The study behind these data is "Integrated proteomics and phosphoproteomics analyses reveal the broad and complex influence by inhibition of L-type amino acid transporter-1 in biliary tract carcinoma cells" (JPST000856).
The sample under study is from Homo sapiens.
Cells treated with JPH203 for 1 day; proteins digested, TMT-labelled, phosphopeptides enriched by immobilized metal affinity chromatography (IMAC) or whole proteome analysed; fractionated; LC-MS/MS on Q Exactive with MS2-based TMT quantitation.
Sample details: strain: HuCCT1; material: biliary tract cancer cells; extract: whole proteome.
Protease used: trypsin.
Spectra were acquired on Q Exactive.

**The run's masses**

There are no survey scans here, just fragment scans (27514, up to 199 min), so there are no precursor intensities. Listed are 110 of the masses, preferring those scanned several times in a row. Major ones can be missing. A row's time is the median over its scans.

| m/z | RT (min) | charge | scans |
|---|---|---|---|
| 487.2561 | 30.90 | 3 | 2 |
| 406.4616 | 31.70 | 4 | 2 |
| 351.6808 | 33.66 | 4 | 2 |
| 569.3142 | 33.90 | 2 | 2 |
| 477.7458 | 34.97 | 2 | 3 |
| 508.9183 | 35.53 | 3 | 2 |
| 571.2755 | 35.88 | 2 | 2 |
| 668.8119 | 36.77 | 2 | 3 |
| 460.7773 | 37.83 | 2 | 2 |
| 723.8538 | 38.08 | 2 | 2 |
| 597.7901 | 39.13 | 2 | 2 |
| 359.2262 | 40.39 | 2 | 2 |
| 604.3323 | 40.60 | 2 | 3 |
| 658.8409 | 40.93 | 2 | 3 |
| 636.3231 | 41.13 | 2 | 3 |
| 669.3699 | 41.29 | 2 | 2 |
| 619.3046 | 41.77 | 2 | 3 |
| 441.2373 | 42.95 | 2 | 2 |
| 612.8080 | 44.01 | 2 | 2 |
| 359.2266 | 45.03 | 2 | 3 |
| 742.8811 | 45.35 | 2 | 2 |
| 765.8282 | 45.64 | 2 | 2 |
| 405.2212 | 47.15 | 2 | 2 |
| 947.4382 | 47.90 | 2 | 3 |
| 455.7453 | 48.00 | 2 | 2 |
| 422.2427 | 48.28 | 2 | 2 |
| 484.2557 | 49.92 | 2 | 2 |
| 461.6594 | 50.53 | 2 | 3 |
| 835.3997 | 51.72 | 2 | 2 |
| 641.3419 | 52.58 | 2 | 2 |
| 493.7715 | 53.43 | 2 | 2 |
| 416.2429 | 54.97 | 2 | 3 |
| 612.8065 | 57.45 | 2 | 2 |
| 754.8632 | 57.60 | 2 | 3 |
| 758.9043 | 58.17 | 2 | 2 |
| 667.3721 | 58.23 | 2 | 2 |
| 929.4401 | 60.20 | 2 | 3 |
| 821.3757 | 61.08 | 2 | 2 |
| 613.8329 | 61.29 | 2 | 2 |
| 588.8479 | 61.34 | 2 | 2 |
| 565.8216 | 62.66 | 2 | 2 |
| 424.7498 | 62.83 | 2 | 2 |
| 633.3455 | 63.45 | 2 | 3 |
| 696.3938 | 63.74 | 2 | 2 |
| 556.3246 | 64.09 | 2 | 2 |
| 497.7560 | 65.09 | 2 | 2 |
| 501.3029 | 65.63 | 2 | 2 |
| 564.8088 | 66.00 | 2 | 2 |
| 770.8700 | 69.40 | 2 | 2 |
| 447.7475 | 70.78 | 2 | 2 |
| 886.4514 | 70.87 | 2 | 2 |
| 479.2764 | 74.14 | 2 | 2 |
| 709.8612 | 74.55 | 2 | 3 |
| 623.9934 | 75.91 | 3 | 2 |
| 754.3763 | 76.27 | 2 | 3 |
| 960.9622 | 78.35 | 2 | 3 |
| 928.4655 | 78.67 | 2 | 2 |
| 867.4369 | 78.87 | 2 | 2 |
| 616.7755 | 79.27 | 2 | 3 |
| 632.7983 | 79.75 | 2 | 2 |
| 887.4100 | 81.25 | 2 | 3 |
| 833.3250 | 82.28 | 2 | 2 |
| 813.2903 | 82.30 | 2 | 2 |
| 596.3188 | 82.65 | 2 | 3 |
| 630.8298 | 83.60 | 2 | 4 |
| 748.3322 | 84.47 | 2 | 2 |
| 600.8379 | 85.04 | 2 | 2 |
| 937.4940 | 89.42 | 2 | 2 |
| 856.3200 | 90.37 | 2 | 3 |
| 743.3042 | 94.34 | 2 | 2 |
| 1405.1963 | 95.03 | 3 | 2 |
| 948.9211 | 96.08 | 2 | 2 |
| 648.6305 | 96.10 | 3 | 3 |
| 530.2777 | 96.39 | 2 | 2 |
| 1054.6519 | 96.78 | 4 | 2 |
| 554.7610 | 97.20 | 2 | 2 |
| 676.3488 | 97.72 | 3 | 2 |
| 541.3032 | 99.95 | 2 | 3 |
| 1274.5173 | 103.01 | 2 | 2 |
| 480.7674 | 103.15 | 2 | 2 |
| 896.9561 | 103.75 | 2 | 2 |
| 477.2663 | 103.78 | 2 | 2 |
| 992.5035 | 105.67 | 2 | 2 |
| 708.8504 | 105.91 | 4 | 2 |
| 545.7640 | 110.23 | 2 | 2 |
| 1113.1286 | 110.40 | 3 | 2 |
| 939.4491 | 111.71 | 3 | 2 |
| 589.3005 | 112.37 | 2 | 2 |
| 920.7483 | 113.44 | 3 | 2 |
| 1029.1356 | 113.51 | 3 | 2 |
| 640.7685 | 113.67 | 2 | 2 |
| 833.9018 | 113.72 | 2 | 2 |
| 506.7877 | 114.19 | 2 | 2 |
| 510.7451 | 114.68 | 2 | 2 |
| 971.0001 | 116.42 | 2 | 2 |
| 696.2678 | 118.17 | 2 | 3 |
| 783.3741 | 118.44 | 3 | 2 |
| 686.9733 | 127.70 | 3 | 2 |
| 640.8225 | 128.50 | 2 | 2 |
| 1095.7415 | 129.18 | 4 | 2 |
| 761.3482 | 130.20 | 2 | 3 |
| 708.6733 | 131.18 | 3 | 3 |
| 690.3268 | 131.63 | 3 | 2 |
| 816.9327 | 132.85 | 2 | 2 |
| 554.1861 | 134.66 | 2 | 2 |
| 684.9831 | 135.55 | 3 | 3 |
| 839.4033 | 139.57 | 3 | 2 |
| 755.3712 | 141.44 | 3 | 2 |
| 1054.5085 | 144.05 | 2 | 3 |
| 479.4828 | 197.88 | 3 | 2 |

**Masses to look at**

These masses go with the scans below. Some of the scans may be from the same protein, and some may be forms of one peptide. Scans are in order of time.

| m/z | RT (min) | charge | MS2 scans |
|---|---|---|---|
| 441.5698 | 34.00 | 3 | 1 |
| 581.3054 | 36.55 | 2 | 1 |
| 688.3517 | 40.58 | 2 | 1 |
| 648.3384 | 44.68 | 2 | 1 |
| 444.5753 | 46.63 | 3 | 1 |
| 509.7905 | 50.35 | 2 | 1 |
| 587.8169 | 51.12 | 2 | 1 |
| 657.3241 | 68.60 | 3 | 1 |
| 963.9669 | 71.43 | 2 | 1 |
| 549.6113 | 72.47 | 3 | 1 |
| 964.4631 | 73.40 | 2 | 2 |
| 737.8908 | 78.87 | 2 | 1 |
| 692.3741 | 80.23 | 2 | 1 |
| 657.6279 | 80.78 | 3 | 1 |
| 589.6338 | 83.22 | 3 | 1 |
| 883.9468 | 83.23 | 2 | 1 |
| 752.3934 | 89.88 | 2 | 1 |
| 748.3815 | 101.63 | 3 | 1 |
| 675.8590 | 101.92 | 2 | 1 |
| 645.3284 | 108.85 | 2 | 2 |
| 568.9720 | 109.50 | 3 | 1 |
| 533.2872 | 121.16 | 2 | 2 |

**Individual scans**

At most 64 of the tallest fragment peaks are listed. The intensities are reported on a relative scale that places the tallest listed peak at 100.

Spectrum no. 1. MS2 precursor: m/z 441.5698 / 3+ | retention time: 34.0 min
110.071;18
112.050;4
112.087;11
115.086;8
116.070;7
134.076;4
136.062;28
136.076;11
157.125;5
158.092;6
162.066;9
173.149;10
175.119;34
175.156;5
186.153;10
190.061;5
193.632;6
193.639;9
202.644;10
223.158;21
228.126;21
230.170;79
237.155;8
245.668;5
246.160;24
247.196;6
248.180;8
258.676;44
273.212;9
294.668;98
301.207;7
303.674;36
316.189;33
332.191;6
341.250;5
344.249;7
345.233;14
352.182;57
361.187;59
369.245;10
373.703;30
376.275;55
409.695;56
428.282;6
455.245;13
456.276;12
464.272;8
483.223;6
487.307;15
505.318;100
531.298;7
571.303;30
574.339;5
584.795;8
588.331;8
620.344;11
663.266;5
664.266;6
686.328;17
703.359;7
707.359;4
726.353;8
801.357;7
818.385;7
Best candidate: (+229.16)-RSDDN(+0.98)EK(+229.16) [99%]
From: Adenylate kinase 2, mitochondrial (AK2, P54819)
Annotation:
112.087 immonium R-NH3
193.639 b1++
230.170 tag ion
237.155 b2++
294.668 b3++
352.182 b4++
376.275 y1
409.695 b5++
456.276 b2-NH3
487.307 y2-H2O
505.318 y2
571.303 b3-NH3
588.331 b3
620.344 y3
686.328 b4-NH3
703.359 b4
801.357 b5-NH3
818.385 b5

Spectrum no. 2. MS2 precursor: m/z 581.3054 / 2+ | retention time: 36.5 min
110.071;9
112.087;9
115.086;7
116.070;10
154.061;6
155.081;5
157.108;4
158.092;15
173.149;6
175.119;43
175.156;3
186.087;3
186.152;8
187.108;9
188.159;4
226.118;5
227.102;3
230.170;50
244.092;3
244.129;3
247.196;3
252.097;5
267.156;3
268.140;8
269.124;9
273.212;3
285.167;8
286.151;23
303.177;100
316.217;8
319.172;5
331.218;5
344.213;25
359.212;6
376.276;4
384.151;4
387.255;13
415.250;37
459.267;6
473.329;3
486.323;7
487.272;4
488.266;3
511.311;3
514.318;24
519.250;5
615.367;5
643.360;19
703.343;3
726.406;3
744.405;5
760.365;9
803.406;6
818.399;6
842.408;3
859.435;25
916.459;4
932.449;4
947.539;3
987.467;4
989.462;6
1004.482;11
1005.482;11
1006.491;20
Best candidate: (+229.16)-NAVETDQR [90%]
From: Germinal-center associated nuclear protein (MCM3AP, O60318)
Annotation:
112.087 immonium R-NH3
157.108 y1-H2O
158.092 y1-NH3
175.119 y1
230.170 tag ion
244.092 internal DQ
285.167 y2-H2O
286.151 y2-NH3
303.177 y2
316.217 a1
344.213 b1
387.255 a2
415.250 b2
486.323 a3
514.318 b3
519.250 y4
615.367 a4
643.360 b4
744.405 b5
818.399 y7
842.408 b6-NH3
859.435 b6

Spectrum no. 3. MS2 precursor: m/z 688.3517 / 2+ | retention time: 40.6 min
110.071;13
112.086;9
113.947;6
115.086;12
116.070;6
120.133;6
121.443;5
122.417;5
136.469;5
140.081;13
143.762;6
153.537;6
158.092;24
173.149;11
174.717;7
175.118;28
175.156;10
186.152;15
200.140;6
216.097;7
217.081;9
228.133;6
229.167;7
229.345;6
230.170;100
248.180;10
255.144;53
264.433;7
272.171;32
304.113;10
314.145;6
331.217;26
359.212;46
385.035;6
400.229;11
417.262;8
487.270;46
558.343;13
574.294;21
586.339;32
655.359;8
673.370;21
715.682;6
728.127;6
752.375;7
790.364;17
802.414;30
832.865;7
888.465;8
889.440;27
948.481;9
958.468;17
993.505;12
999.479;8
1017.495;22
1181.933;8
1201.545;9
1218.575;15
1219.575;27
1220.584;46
Best candidate: (+229.16)-EQVSQ(+0.98)SSQPR [90%]; else (+229.16)-EQVSQSSQ(+0.98)PR [5%]
Localization is not certain.
From: Specifically androgen-regulated gene protein (SARG, Q9BW04)
Annotation (top candidate):
112.086 immonium R-NH3
158.092 y1-NH3
175.118 y1
200.140 internal QV-CO
216.097 internal SQ
217.081 internal SQ(+0.98)
228.133 internal QV
230.170 tag ion
255.144 y2-NH3
272.171 y2
304.113 internal SQ(+0.98)S
331.217 a1
359.212 b1
400.229 y3
487.270 b2
558.343 a3
574.294 y5
586.339 b3
655.359 b4-H2O
673.370 b4
790.364 y7
802.414 b5
889.440 b6
958.468 b7-H2O
999.479 y9-H2O
1017.495 y9

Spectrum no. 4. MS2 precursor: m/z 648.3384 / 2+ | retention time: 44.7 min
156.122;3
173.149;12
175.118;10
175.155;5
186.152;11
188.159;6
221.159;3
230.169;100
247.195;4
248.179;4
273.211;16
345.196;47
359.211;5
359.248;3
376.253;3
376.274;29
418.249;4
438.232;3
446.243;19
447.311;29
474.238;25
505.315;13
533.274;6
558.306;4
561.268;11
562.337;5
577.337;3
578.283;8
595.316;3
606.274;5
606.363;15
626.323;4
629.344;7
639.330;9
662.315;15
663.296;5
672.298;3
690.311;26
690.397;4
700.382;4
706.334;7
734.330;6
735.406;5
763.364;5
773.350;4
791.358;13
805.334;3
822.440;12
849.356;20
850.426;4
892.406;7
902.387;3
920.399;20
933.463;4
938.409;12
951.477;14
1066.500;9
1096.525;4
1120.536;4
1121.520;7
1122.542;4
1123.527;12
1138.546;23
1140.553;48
Best candidate: (+229.16)-DESETEK(+229.16) [99%]
From: Protein RCC2 (RCC2, Q9P258)
Annotation:
230.169 tag ion
345.196 b1
359.248 y1-NH3
376.274 y1
446.243 a2
474.238 b2
505.315 y2
533.274 a3
561.268 b3
606.363 y3
639.330 precursor-H2O++
662.315 a4
672.298 b4-H2O
690.311 b4
735.406 y4
763.364 a5
773.350 b5-H2O
791.358 b5
822.440 y5
892.406 a6
902.387 b6-H2O
920.399 b6
933.463 y6-H2O
951.477 y6
Another precursor seems to contribute: (+229.16)-EGAAAAPPPER (2+, m/z 647.85): y1 175.118, b4 558.306, y5 595.316, b5 629.344, b6 700.382

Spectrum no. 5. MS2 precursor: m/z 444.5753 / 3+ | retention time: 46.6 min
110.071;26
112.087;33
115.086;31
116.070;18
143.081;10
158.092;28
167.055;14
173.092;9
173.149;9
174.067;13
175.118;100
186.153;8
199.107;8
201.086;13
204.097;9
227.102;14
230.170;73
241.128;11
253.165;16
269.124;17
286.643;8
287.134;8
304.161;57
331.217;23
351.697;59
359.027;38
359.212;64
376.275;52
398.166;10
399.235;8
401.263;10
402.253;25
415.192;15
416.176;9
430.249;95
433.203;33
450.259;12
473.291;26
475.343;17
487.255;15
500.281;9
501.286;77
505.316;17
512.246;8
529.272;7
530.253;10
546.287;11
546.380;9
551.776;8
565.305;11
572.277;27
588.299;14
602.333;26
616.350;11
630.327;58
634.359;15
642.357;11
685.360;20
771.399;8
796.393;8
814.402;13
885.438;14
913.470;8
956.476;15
Best candidate: (+229.16)-EAAERELER [80%]; else (+229.16)-EAAERLEER [20%]
The order of two neighbouring residues is in doubt.
From: Isoform 3 of Dystonin (DST, Q03001-3), if the peptide is right
Annotation (top candidate):
112.087 immonium R-NH3
115.086 internal AA-CO
143.081 internal AA
158.092 y1-NH3
173.092 internal AE-CO
175.118 y1
201.086 internal AE
230.170 tag ion
287.134 y2-NH3
304.161 y2
331.217 a1
351.697 y5++
359.212 b1
399.235 y3-H2O
402.253 a2
415.192 internal ERE
430.249 b2
473.291 a3
487.255 y8++
501.286 b3
546.287 y4
602.333 a4
630.327 b4
685.360 y5-NH3
814.402 y6-NH3
885.438 y7-NH3
956.476 y8-NH3

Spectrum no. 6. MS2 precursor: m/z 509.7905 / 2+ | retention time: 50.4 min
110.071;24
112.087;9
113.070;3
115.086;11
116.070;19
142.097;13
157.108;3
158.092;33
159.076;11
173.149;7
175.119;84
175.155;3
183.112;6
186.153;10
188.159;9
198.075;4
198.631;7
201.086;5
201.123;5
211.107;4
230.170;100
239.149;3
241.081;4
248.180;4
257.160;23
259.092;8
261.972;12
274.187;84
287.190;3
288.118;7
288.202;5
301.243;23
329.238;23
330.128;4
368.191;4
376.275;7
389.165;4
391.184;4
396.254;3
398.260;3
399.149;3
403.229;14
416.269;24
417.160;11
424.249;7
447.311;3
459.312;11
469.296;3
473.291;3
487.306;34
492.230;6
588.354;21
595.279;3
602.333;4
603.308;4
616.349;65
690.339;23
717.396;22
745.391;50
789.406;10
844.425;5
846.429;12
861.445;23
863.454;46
Best candidate: (+229.16)-VSAQ(+0.98)EVR [99%]
From: Ezrin (EZR, P15311)
Annotation:
112.087 immonium R-NH3
157.108 y1-H2O
158.092 y1-NH3
159.076 internal SA
175.119 y1
201.086 internal AQ(+0.98)
230.170 tag ion
241.081 internal Q(+0.98)E-H2O
257.160 y2-NH3
259.092 internal Q(+0.98)E
274.187 y2
288.118 internal SAQ(+0.98)
301.243 a1
329.238 b1
330.128 internal AQ(+0.98)E
398.260 b2-H2O
403.229 y3
416.269 b2
417.160 internal SAQ(+0.98)E
459.312 a3
469.296 b3-H2O
487.306 b3
588.354 a4
603.308 y5
616.349 b4
690.339 y6
717.396 a5
745.391 b5

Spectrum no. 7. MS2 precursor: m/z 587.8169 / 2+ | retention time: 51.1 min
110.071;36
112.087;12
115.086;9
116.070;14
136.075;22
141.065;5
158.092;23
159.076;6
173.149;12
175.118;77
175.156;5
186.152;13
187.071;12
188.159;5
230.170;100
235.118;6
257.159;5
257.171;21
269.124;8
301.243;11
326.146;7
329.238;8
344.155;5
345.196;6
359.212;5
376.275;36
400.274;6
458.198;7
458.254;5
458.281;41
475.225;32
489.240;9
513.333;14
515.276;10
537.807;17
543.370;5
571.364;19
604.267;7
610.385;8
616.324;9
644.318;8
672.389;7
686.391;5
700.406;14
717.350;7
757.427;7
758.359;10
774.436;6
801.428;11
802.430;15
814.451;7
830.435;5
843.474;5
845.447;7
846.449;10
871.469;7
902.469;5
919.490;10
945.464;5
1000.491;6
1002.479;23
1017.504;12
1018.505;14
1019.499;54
Best candidate: (+229.16)-DIIENEGR [85%]; else something unlisted [15%]
From: Zinc finger and SCAN domain-containing protein 16 (ZSCAN16, Q9H4T2)
Annotation:
112.087 immonium R-NH3
158.092 y1-NH3
175.118 y1
230.170 tag ion
344.155 y3-NH3
345.196 b1
458.198 y4-NH3
458.281 b2
475.225 y4
543.370 a3
571.364 b3
604.267 y5
700.406 b4
717.350 y6
814.451 b5
830.435 y7

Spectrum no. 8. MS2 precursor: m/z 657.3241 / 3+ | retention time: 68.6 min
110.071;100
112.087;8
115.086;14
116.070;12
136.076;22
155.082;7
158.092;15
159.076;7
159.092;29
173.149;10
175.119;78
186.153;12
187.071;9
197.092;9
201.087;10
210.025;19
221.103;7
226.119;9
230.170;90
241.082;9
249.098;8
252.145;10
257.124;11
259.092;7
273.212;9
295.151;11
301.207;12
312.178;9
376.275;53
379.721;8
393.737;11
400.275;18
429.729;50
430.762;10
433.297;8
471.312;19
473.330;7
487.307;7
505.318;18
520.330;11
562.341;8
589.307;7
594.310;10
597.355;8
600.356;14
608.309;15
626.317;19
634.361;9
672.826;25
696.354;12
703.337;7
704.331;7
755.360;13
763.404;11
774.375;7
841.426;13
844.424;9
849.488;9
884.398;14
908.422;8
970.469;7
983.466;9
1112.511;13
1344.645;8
Best candidate: (+229.16)-RK(+100.02)EDEVEEWQHR [90%]
From: Ezrin (EZR, P15311)
Annotation:
110.071 immonium H
112.087 immonium R-NH3
158.092 y1-NH3
159.092 immonium W
175.119 y1
230.170 tag ion
241.082 internal EE-H2O
259.092 internal EE
295.151 y2-NH3
312.178 y2
429.729 b4++
597.355 b2-NH3
608.309 b7++
626.317 y4
672.826 b8++
755.360 y5
841.426 b4-NH3
884.398 y6
970.469 b5-NH3
983.466 y7
1112.511 y8
1344.645 b8

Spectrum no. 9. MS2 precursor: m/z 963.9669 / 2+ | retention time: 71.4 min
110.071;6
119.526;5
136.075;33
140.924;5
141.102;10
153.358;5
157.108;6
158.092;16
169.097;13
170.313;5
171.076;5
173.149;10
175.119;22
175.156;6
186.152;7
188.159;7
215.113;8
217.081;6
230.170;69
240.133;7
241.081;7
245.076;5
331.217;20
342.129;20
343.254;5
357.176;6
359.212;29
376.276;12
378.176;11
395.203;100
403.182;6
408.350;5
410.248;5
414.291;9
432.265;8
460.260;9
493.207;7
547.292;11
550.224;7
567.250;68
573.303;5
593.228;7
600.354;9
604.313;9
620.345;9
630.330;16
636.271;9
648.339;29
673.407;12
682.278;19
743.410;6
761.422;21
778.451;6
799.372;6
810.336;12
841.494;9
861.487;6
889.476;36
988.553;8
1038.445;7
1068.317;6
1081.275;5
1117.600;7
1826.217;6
Best candidate: (+229.16)-ETSTLQVEQN(+0.98)GDYGR [99%]
From: La-related protein 4 (LARP4, Q71RC2)
Annotation:
136.075 immonium Y
157.108 y1-H2O
158.092 y1-NH3
175.119 y1
215.113 y2-NH3
230.170 tag ion
331.217 a1
357.176 internal QVE
359.212 b1
378.176 y3-NH3
395.203 y3
432.265 a2
460.260 b2
493.207 y4-NH3
547.292 b3
550.224 y5-NH3
567.250 y5
620.345 a4
630.330 b4-H2O
648.339 b4
682.278 y6
743.410 b5-H2O
761.422 b5
810.336 y7
861.487 a6
889.476 b6
988.553 b7
1038.445 y9
1117.600 b8

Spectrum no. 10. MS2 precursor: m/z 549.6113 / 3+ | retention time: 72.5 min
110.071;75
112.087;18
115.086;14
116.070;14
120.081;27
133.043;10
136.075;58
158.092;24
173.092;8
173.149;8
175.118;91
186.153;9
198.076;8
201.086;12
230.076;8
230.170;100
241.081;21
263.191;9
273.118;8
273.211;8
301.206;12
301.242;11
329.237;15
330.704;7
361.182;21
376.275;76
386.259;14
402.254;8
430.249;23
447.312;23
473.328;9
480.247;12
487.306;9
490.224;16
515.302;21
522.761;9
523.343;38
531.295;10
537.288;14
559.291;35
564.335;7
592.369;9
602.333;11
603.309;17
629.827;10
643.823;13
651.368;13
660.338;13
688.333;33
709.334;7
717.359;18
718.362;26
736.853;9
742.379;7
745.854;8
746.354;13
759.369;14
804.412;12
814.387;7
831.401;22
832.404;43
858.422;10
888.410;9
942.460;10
Best candidate: (+229.16)-AQ(+0.98)EEAERLEADR [99%]
From: Ezrin (EZR, P15311)
Annotation:
112.087 immonium R-NH3
158.092 y1-NH3
175.118 y1
230.170 tag ion
273.118 y2-NH3
273.211 a1
301.206 b1
361.182 y3
402.254 a2
430.249 b2
480.247 y8++
490.224 y4
522.761 b7++
531.295 a3
559.291 b3
603.309 y5
643.823 b9++
660.338 a4
688.333 b4
736.853 b11++
742.379 y6-NH3
759.369 b5
888.410 b6
942.460 y8-NH3

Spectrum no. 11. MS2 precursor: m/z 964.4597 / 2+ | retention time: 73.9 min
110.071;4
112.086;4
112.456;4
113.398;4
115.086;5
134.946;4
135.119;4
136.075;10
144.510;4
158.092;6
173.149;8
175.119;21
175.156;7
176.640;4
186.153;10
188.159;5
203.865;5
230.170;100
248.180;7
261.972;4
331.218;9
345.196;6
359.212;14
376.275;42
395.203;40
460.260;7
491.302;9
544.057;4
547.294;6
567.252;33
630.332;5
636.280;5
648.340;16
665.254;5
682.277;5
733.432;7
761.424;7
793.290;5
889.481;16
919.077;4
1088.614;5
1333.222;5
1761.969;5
Relative to scan 9, the neutral mass is about 0.99 Da heavier. The peaks in common include that scan's b3, b4, b5, b6, y1, y3, y5 and y6.
Best candidate: (+229.16)-ETSTLQVEQ(+0.98)N(+0.98)GDYGR [90%]; else (+229.16)-ETSTLQVEQN(+0.98)GDYGR with an M+1 precursor [5%]
The extra dalton could be deamidation or an isotope peak.
From: La-related protein 4 (LARP4, Q71RC2)
Annotation (top candidate):
112.086 immonium R-NH3
136.075 immonium Y
158.092 y1-NH3
175.119 y1
230.170 tag ion
331.218 a1
359.212 b1
395.203 y3
460.260 b2
547.294 b3
567.252 y5
630.332 b4-H2O
648.340 b4
665.254 y6-NH3
682.277 y6
733.432 a5
761.424 b5
889.481 b6

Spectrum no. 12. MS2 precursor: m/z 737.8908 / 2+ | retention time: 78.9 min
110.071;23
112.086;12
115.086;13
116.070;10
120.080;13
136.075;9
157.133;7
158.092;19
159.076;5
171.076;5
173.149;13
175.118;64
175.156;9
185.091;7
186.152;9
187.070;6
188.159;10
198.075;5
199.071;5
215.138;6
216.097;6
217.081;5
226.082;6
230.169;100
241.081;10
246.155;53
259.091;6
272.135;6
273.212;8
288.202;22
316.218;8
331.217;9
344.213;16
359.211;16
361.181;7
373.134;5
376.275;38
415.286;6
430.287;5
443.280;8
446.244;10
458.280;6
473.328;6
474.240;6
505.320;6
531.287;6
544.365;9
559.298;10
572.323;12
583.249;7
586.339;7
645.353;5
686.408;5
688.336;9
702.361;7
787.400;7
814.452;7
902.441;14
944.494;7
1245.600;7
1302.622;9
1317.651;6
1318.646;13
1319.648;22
Best candidate: unknown

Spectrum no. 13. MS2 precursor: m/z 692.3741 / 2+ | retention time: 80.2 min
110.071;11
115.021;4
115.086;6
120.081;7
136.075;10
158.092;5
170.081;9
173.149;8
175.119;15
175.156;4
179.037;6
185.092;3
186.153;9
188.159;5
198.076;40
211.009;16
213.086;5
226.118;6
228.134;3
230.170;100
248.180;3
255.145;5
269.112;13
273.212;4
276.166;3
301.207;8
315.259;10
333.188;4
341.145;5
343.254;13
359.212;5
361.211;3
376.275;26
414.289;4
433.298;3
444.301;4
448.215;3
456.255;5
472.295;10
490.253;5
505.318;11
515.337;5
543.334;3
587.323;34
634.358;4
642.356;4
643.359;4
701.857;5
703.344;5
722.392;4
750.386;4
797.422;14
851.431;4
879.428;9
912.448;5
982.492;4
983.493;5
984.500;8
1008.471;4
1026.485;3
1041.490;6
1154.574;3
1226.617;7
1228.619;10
Best candidate: (+229.16)-LQ(+0.98)DYEEK(+229.16) [99%]
From: Ezrin (EZR, P15311)
Annotation:
136.075 immonium Y
230.170 tag ion
315.259 a1
343.254 b1
376.275 y1
444.301 a2
448.215 y5-NH3++
472.295 b2
505.318 y2
587.323 b3
634.358 y3
722.392 a4
750.386 b4
797.422 y4
851.431 a5
879.428 b5
912.448 y5
1008.471 b6
1041.490 y6

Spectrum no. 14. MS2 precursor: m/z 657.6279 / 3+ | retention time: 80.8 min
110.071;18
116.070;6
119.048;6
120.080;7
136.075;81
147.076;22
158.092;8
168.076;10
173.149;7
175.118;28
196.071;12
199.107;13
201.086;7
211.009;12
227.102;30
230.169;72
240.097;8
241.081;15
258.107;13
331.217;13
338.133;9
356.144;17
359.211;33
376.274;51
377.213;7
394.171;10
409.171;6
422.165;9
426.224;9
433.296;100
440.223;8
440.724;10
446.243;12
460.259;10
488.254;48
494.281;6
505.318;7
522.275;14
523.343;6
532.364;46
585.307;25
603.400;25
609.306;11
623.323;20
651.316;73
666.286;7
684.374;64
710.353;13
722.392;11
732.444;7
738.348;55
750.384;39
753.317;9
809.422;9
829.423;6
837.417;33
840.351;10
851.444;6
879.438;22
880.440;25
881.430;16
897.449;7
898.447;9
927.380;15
Best candidate: (+229.16)-EYEVMYSSSC(+57.02)ETTR [99%]
From: La-related protein 4 (LARP4, Q71RC2)
Annotation:
136.075 immonium Y
158.092 y1-NH3
175.118 y1
230.169 tag ion
331.217 a1
338.133 internal YSS
359.211 b1
377.213 y3
494.281 a2
522.275 b2
623.323 a3
651.316 b3
666.286 y5
722.392 a4
750.384 b4
753.317 y6
840.351 y7
881.430 b5
927.380 y8

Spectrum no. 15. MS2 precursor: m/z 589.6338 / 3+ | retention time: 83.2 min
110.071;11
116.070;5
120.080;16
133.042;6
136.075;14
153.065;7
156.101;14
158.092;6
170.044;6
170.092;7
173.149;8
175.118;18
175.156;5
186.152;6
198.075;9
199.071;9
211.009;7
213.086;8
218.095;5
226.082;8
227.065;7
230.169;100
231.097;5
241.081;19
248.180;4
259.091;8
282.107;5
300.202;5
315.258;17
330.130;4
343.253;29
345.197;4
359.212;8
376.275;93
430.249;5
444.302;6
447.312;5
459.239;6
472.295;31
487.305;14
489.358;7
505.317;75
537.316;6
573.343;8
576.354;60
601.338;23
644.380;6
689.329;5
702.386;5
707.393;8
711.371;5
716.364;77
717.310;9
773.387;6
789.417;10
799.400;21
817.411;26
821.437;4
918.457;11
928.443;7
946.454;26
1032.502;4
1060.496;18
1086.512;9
Best candidate: (+229.16)-IEEDTENMAEK(+229.16) [99%]
From: Vacuolar protein sorting-associated protein 37B (VPS37B, Q9H9H4)
Annotation:
213.086 internal TE-H2O
230.169 tag ion
231.097 internal TE
241.081 internal EE-H2O
259.091 internal EE
315.258 a1
343.253 b1
345.197 y4-H2O++
376.275 y1
444.302 a2
472.295 b2
487.305 y2-H2O
505.317 y2
573.343 a3
576.354 y3
601.338 b3
707.393 y4
716.364 b4
789.417 a5
799.400 b5-H2O
817.411 b5
821.437 y5
918.457 a6
928.443 b6-H2O
946.454 b6
1032.502 a7
1060.496 b7

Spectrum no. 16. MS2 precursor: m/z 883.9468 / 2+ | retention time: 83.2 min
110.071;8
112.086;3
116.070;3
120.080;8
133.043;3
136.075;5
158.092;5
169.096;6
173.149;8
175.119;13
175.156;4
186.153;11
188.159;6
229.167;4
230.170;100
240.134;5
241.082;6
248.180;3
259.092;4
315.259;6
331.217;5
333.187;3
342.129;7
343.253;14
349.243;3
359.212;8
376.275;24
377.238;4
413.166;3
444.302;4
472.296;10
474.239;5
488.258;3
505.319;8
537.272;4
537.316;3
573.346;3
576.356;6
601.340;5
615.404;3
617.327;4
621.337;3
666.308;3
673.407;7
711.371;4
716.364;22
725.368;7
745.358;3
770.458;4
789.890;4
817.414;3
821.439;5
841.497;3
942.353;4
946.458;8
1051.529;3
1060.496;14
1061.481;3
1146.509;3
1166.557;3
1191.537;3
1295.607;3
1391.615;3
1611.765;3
The same neutral mass as scan 15, at another charge and at about the same time. The peaks in common include that scan's b4, b5, b6, b7, y1, y2, y3 and y5.
Best candidate: (+229.16)-IEEDTENMAEK(+229.16) [99%]
From: Vacuolar protein sorting-associated protein 37B (VPS37B, Q9H9H4)
Annotation:
230.170 tag ion
315.259 a1
343.253 b1
376.275 y1
444.302 a2
472.296 b2
505.319 y2
573.346 a3
576.356 y3
601.340 b3
716.364 b4
817.414 b5
821.439 y5
946.458 b6
1051.529 y7
1060.496 b7
1166.557 y8
1191.537 b8
1295.607 y9
1391.615 b10

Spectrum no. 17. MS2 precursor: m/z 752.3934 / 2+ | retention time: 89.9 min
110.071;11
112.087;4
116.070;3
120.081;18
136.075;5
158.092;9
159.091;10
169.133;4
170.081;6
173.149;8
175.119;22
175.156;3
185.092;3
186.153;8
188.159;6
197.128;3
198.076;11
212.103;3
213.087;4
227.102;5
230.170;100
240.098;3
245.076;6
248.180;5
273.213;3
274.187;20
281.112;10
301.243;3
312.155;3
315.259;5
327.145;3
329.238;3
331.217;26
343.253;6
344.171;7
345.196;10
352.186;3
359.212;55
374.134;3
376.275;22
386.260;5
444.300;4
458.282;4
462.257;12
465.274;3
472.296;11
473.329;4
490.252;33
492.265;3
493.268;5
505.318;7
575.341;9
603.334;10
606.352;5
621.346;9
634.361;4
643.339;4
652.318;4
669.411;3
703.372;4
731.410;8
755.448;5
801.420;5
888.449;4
Best candidate: none found

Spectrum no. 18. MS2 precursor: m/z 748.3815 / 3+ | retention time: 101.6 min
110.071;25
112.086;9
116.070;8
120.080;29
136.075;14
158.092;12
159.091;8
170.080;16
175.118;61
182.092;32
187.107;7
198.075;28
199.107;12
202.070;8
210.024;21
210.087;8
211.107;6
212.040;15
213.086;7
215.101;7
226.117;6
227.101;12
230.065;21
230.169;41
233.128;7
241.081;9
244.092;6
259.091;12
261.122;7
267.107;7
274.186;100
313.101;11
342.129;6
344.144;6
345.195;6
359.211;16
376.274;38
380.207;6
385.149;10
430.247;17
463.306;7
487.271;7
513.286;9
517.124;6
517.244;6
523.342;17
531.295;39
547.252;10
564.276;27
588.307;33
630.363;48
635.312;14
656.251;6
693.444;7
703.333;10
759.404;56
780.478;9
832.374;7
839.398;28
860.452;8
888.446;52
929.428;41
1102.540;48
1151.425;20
Best candidate: (+229.16)-EATVQ(+0.98)EVDVIPEDGAADVR [98%]
From: Putative GTP-binding protein 6 (GTPBP6, O43824)
Annotation:
112.086 immonium R-NH3
158.092 y1-NH3
175.118 y1
187.107 internal VD-CO
199.107 internal PE-CO
215.101 internal VD
227.101 internal PE
230.169 tag ion
241.081 internal Q(+0.98)E-H2O
244.092 internal DGA
259.091 internal Q(+0.98)E
274.186 y2
342.129 internal PED
344.144 internal EVD
359.211 b1
430.247 b2
513.286 b3-H2O
531.295 b3
588.307 y6
630.363 b4
703.333 y7
759.404 b5
832.374 y8
860.452 a6
888.446 b6
929.428 y9
1102.540 b8

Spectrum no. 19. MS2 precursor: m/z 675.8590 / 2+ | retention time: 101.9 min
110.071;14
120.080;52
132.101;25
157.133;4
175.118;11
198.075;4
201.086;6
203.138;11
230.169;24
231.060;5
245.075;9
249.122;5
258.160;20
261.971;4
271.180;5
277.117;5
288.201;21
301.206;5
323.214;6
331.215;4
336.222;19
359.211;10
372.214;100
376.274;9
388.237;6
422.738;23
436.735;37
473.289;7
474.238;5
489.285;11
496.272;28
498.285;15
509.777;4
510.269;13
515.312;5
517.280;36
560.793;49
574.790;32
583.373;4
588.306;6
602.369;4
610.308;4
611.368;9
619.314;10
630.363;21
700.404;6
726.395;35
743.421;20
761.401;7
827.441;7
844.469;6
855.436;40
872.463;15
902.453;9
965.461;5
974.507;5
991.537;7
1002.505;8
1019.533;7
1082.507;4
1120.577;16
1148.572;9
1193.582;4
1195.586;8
Best candidate: (+229.16)-Q(+0.98)RIDEFEAL [99%]
From: Ezrin (EZR, P15311)
Annotation:
120.080 immonium F
132.101 y1
201.086 internal EA
203.138 y2
230.169 tag ion
245.075 internal DE
249.122 internal EF-CO
277.117 internal EF
331.215 a1
359.211 b1
372.214 b4++
436.735 b5++
498.285 b2-NH3
510.269 b6++
515.312 b2
574.790 b7++
610.308 b8++
611.368 b3-NH3
726.395 b4-NH3
743.421 b4
844.469 a5
855.436 b5-NH3
872.463 b5
991.537 a6
1002.505 b6-NH3
1019.533 b6
1120.577 a7
1148.572 b7

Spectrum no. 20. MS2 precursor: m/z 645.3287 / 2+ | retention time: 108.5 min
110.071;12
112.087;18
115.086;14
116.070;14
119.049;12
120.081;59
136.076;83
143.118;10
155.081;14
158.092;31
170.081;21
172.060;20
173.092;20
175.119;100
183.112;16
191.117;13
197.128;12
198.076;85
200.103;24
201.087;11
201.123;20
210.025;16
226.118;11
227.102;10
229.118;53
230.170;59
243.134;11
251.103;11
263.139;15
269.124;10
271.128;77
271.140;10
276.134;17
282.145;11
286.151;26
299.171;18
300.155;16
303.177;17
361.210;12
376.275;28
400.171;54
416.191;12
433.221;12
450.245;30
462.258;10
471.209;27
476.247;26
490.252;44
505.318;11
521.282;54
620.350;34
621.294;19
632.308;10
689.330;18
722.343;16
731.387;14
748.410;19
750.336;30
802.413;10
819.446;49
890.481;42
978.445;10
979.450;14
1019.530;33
Best candidate: unidentified

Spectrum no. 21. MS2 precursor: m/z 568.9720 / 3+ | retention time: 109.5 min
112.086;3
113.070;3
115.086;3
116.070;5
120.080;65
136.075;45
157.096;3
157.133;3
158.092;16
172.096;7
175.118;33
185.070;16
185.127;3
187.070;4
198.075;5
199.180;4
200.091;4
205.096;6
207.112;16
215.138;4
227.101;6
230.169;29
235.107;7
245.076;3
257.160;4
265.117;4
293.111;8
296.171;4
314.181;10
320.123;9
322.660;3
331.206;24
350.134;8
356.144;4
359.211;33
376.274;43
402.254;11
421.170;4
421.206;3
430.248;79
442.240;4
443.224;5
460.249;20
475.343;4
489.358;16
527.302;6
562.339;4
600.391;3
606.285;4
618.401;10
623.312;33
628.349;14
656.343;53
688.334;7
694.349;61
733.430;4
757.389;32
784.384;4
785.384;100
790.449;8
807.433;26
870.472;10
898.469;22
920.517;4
Best candidate: (+229.16)-EAPEELLAYEGVR [99%]
From: Transducin beta-like protein 3 (TBL3, Q12788)
Annotation:
112.086 immonium R-NH3
136.075 immonium Y
157.096 internal GV
157.133 internal LA-CO
158.092 y1-NH3
175.118 y1
185.127 internal LA
187.070 internal EG
207.112 internal AY-CO
227.101 internal PE
230.169 tag ion
235.107 internal AY
257.160 y2-NH3
265.117 internal YE-CO
293.111 internal YE
314.181 y3-NH3
331.206 y3
350.134 internal YEG
356.144 internal PEE
359.211 b1
402.254 a2
421.170 internal AYEG
430.248 b2
442.240 y4-H2O
443.224 y4-NH3
460.249 y4
527.302 b3
606.285 y5-NH3
623.312 y5
628.349 a4
656.343 b4
694.349 y6
757.389 a5
785.384 b5
807.433 y7
870.472 a6
898.469 b6
920.517 y8

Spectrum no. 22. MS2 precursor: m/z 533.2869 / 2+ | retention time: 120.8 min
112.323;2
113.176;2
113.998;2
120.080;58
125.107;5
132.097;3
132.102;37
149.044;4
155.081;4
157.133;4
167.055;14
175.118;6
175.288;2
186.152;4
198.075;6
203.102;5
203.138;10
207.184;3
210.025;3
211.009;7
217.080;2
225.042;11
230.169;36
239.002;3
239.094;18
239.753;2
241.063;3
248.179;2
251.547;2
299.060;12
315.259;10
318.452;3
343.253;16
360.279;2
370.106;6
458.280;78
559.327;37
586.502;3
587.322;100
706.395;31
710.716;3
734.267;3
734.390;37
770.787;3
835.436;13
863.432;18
Against scan 19, the neutral mass is about 285.14 Da lighter. Shared peaks include that scan's y1 and y2. Moved by the same mass: scan 19's b4 to 458.280 (b2 here), b5 to 587.322 (b3 here), b6 to 734.390 (b4 here), b7 to 863.432 (b5 here).
Best candidate: (+229.16)-IDEFEAL [95%]
From: Ezrin (EZR, P15311) (or a close relative)
Annotation:
120.080 immonium F
132.102 y1
203.138 y2
230.169 tag ion
315.259 a1
343.253 b1
458.280 b2
559.327 a3
587.322 b3
706.395 a4
734.390 b4
835.436 a5
863.432 b5

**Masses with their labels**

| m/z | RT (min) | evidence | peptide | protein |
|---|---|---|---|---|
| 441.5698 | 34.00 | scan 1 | (+229.16)-RSDDN(+0.98)EK(+229.16) | AK2 |
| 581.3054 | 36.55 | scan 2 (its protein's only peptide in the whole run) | (+229.16)-NAVETDQR | MCM3AP (rests on one peptide) |
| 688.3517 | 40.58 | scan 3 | (+229.16)-EQVSQ(+0.98)SSQPR (site uncertain) | SARG |
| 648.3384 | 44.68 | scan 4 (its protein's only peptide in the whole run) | (+229.16)-DESETEK(+229.16) | RCC2 (rests on one peptide) |
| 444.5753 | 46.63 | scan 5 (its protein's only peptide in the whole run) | (+229.16)-EAAERELER (uncertain) | DST, if the peptide is right (rests on one peptide) |
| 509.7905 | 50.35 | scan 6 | (+229.16)-VSAQ(+0.98)EVR | EZR |
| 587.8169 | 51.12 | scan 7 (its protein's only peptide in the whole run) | (+229.16)-DIIENEGR | ZSCAN16 (rests on one peptide) |
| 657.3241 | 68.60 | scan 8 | (+229.16)-RK(+100.02)EDEVEEWQHR | EZR |
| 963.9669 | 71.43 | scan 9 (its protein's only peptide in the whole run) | (+229.16)-ETSTLQVEQN(+0.98)GDYGR | LARP4 (rests on one peptide) |
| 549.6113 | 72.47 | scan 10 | (+229.16)-AQ(+0.98)EEAERLEADR | EZR |
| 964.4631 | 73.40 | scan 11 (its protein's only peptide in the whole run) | (+229.16)-ETSTLQVEQ(+0.98)N(+0.98)GDYGR | LARP4 (rests on one peptide) |
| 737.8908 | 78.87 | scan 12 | not assigned | - |
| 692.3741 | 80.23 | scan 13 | (+229.16)-LQ(+0.98)DYEEK(+229.16) | EZR |
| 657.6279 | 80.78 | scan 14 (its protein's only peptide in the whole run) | (+229.16)-EYEVMYSSSC(+57.02)ETTR | LARP4 (rests on one peptide) |
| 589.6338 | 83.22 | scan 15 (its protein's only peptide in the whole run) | (+229.16)-IEEDTENMAEK(+229.16) | VPS37B (rests on one peptide) |
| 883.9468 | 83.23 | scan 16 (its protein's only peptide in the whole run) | (+229.16)-IEEDTENMAEK(+229.16) | VPS37B (rests on one peptide) |
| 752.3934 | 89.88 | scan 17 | not assigned | - |
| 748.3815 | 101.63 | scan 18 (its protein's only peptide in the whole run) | (+229.16)-EATVQ(+0.98)EVDVIPEDGAADVR | GTPBP6 (rests on one peptide) |
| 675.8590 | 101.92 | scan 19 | (+229.16)-Q(+0.98)RIDEFEAL | EZR |
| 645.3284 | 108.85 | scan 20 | not assigned | - |
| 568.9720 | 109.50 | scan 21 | (+229.16)-EAPEELLAYEGVR | TBL3 |
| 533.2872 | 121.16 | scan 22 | (+229.16)-IDEFEAL | EZR (or a close relative) |

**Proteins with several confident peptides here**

- Scans 6, 8, 10, 13, 19 and 22: 6 peptides of Ezrin (EZR, P15311). These scans cover residues 65-71, 351-357, 382-393, 437-448 and 578-586 of its 586 residues. 1 of the peptides could also come from a close relative.
- Scans 9, 11 and 14: 2 peptides of La-related protein 4 (LARP4, Q71RC2). These scans cover residues 67-80 and 429-443 of its 724 residues.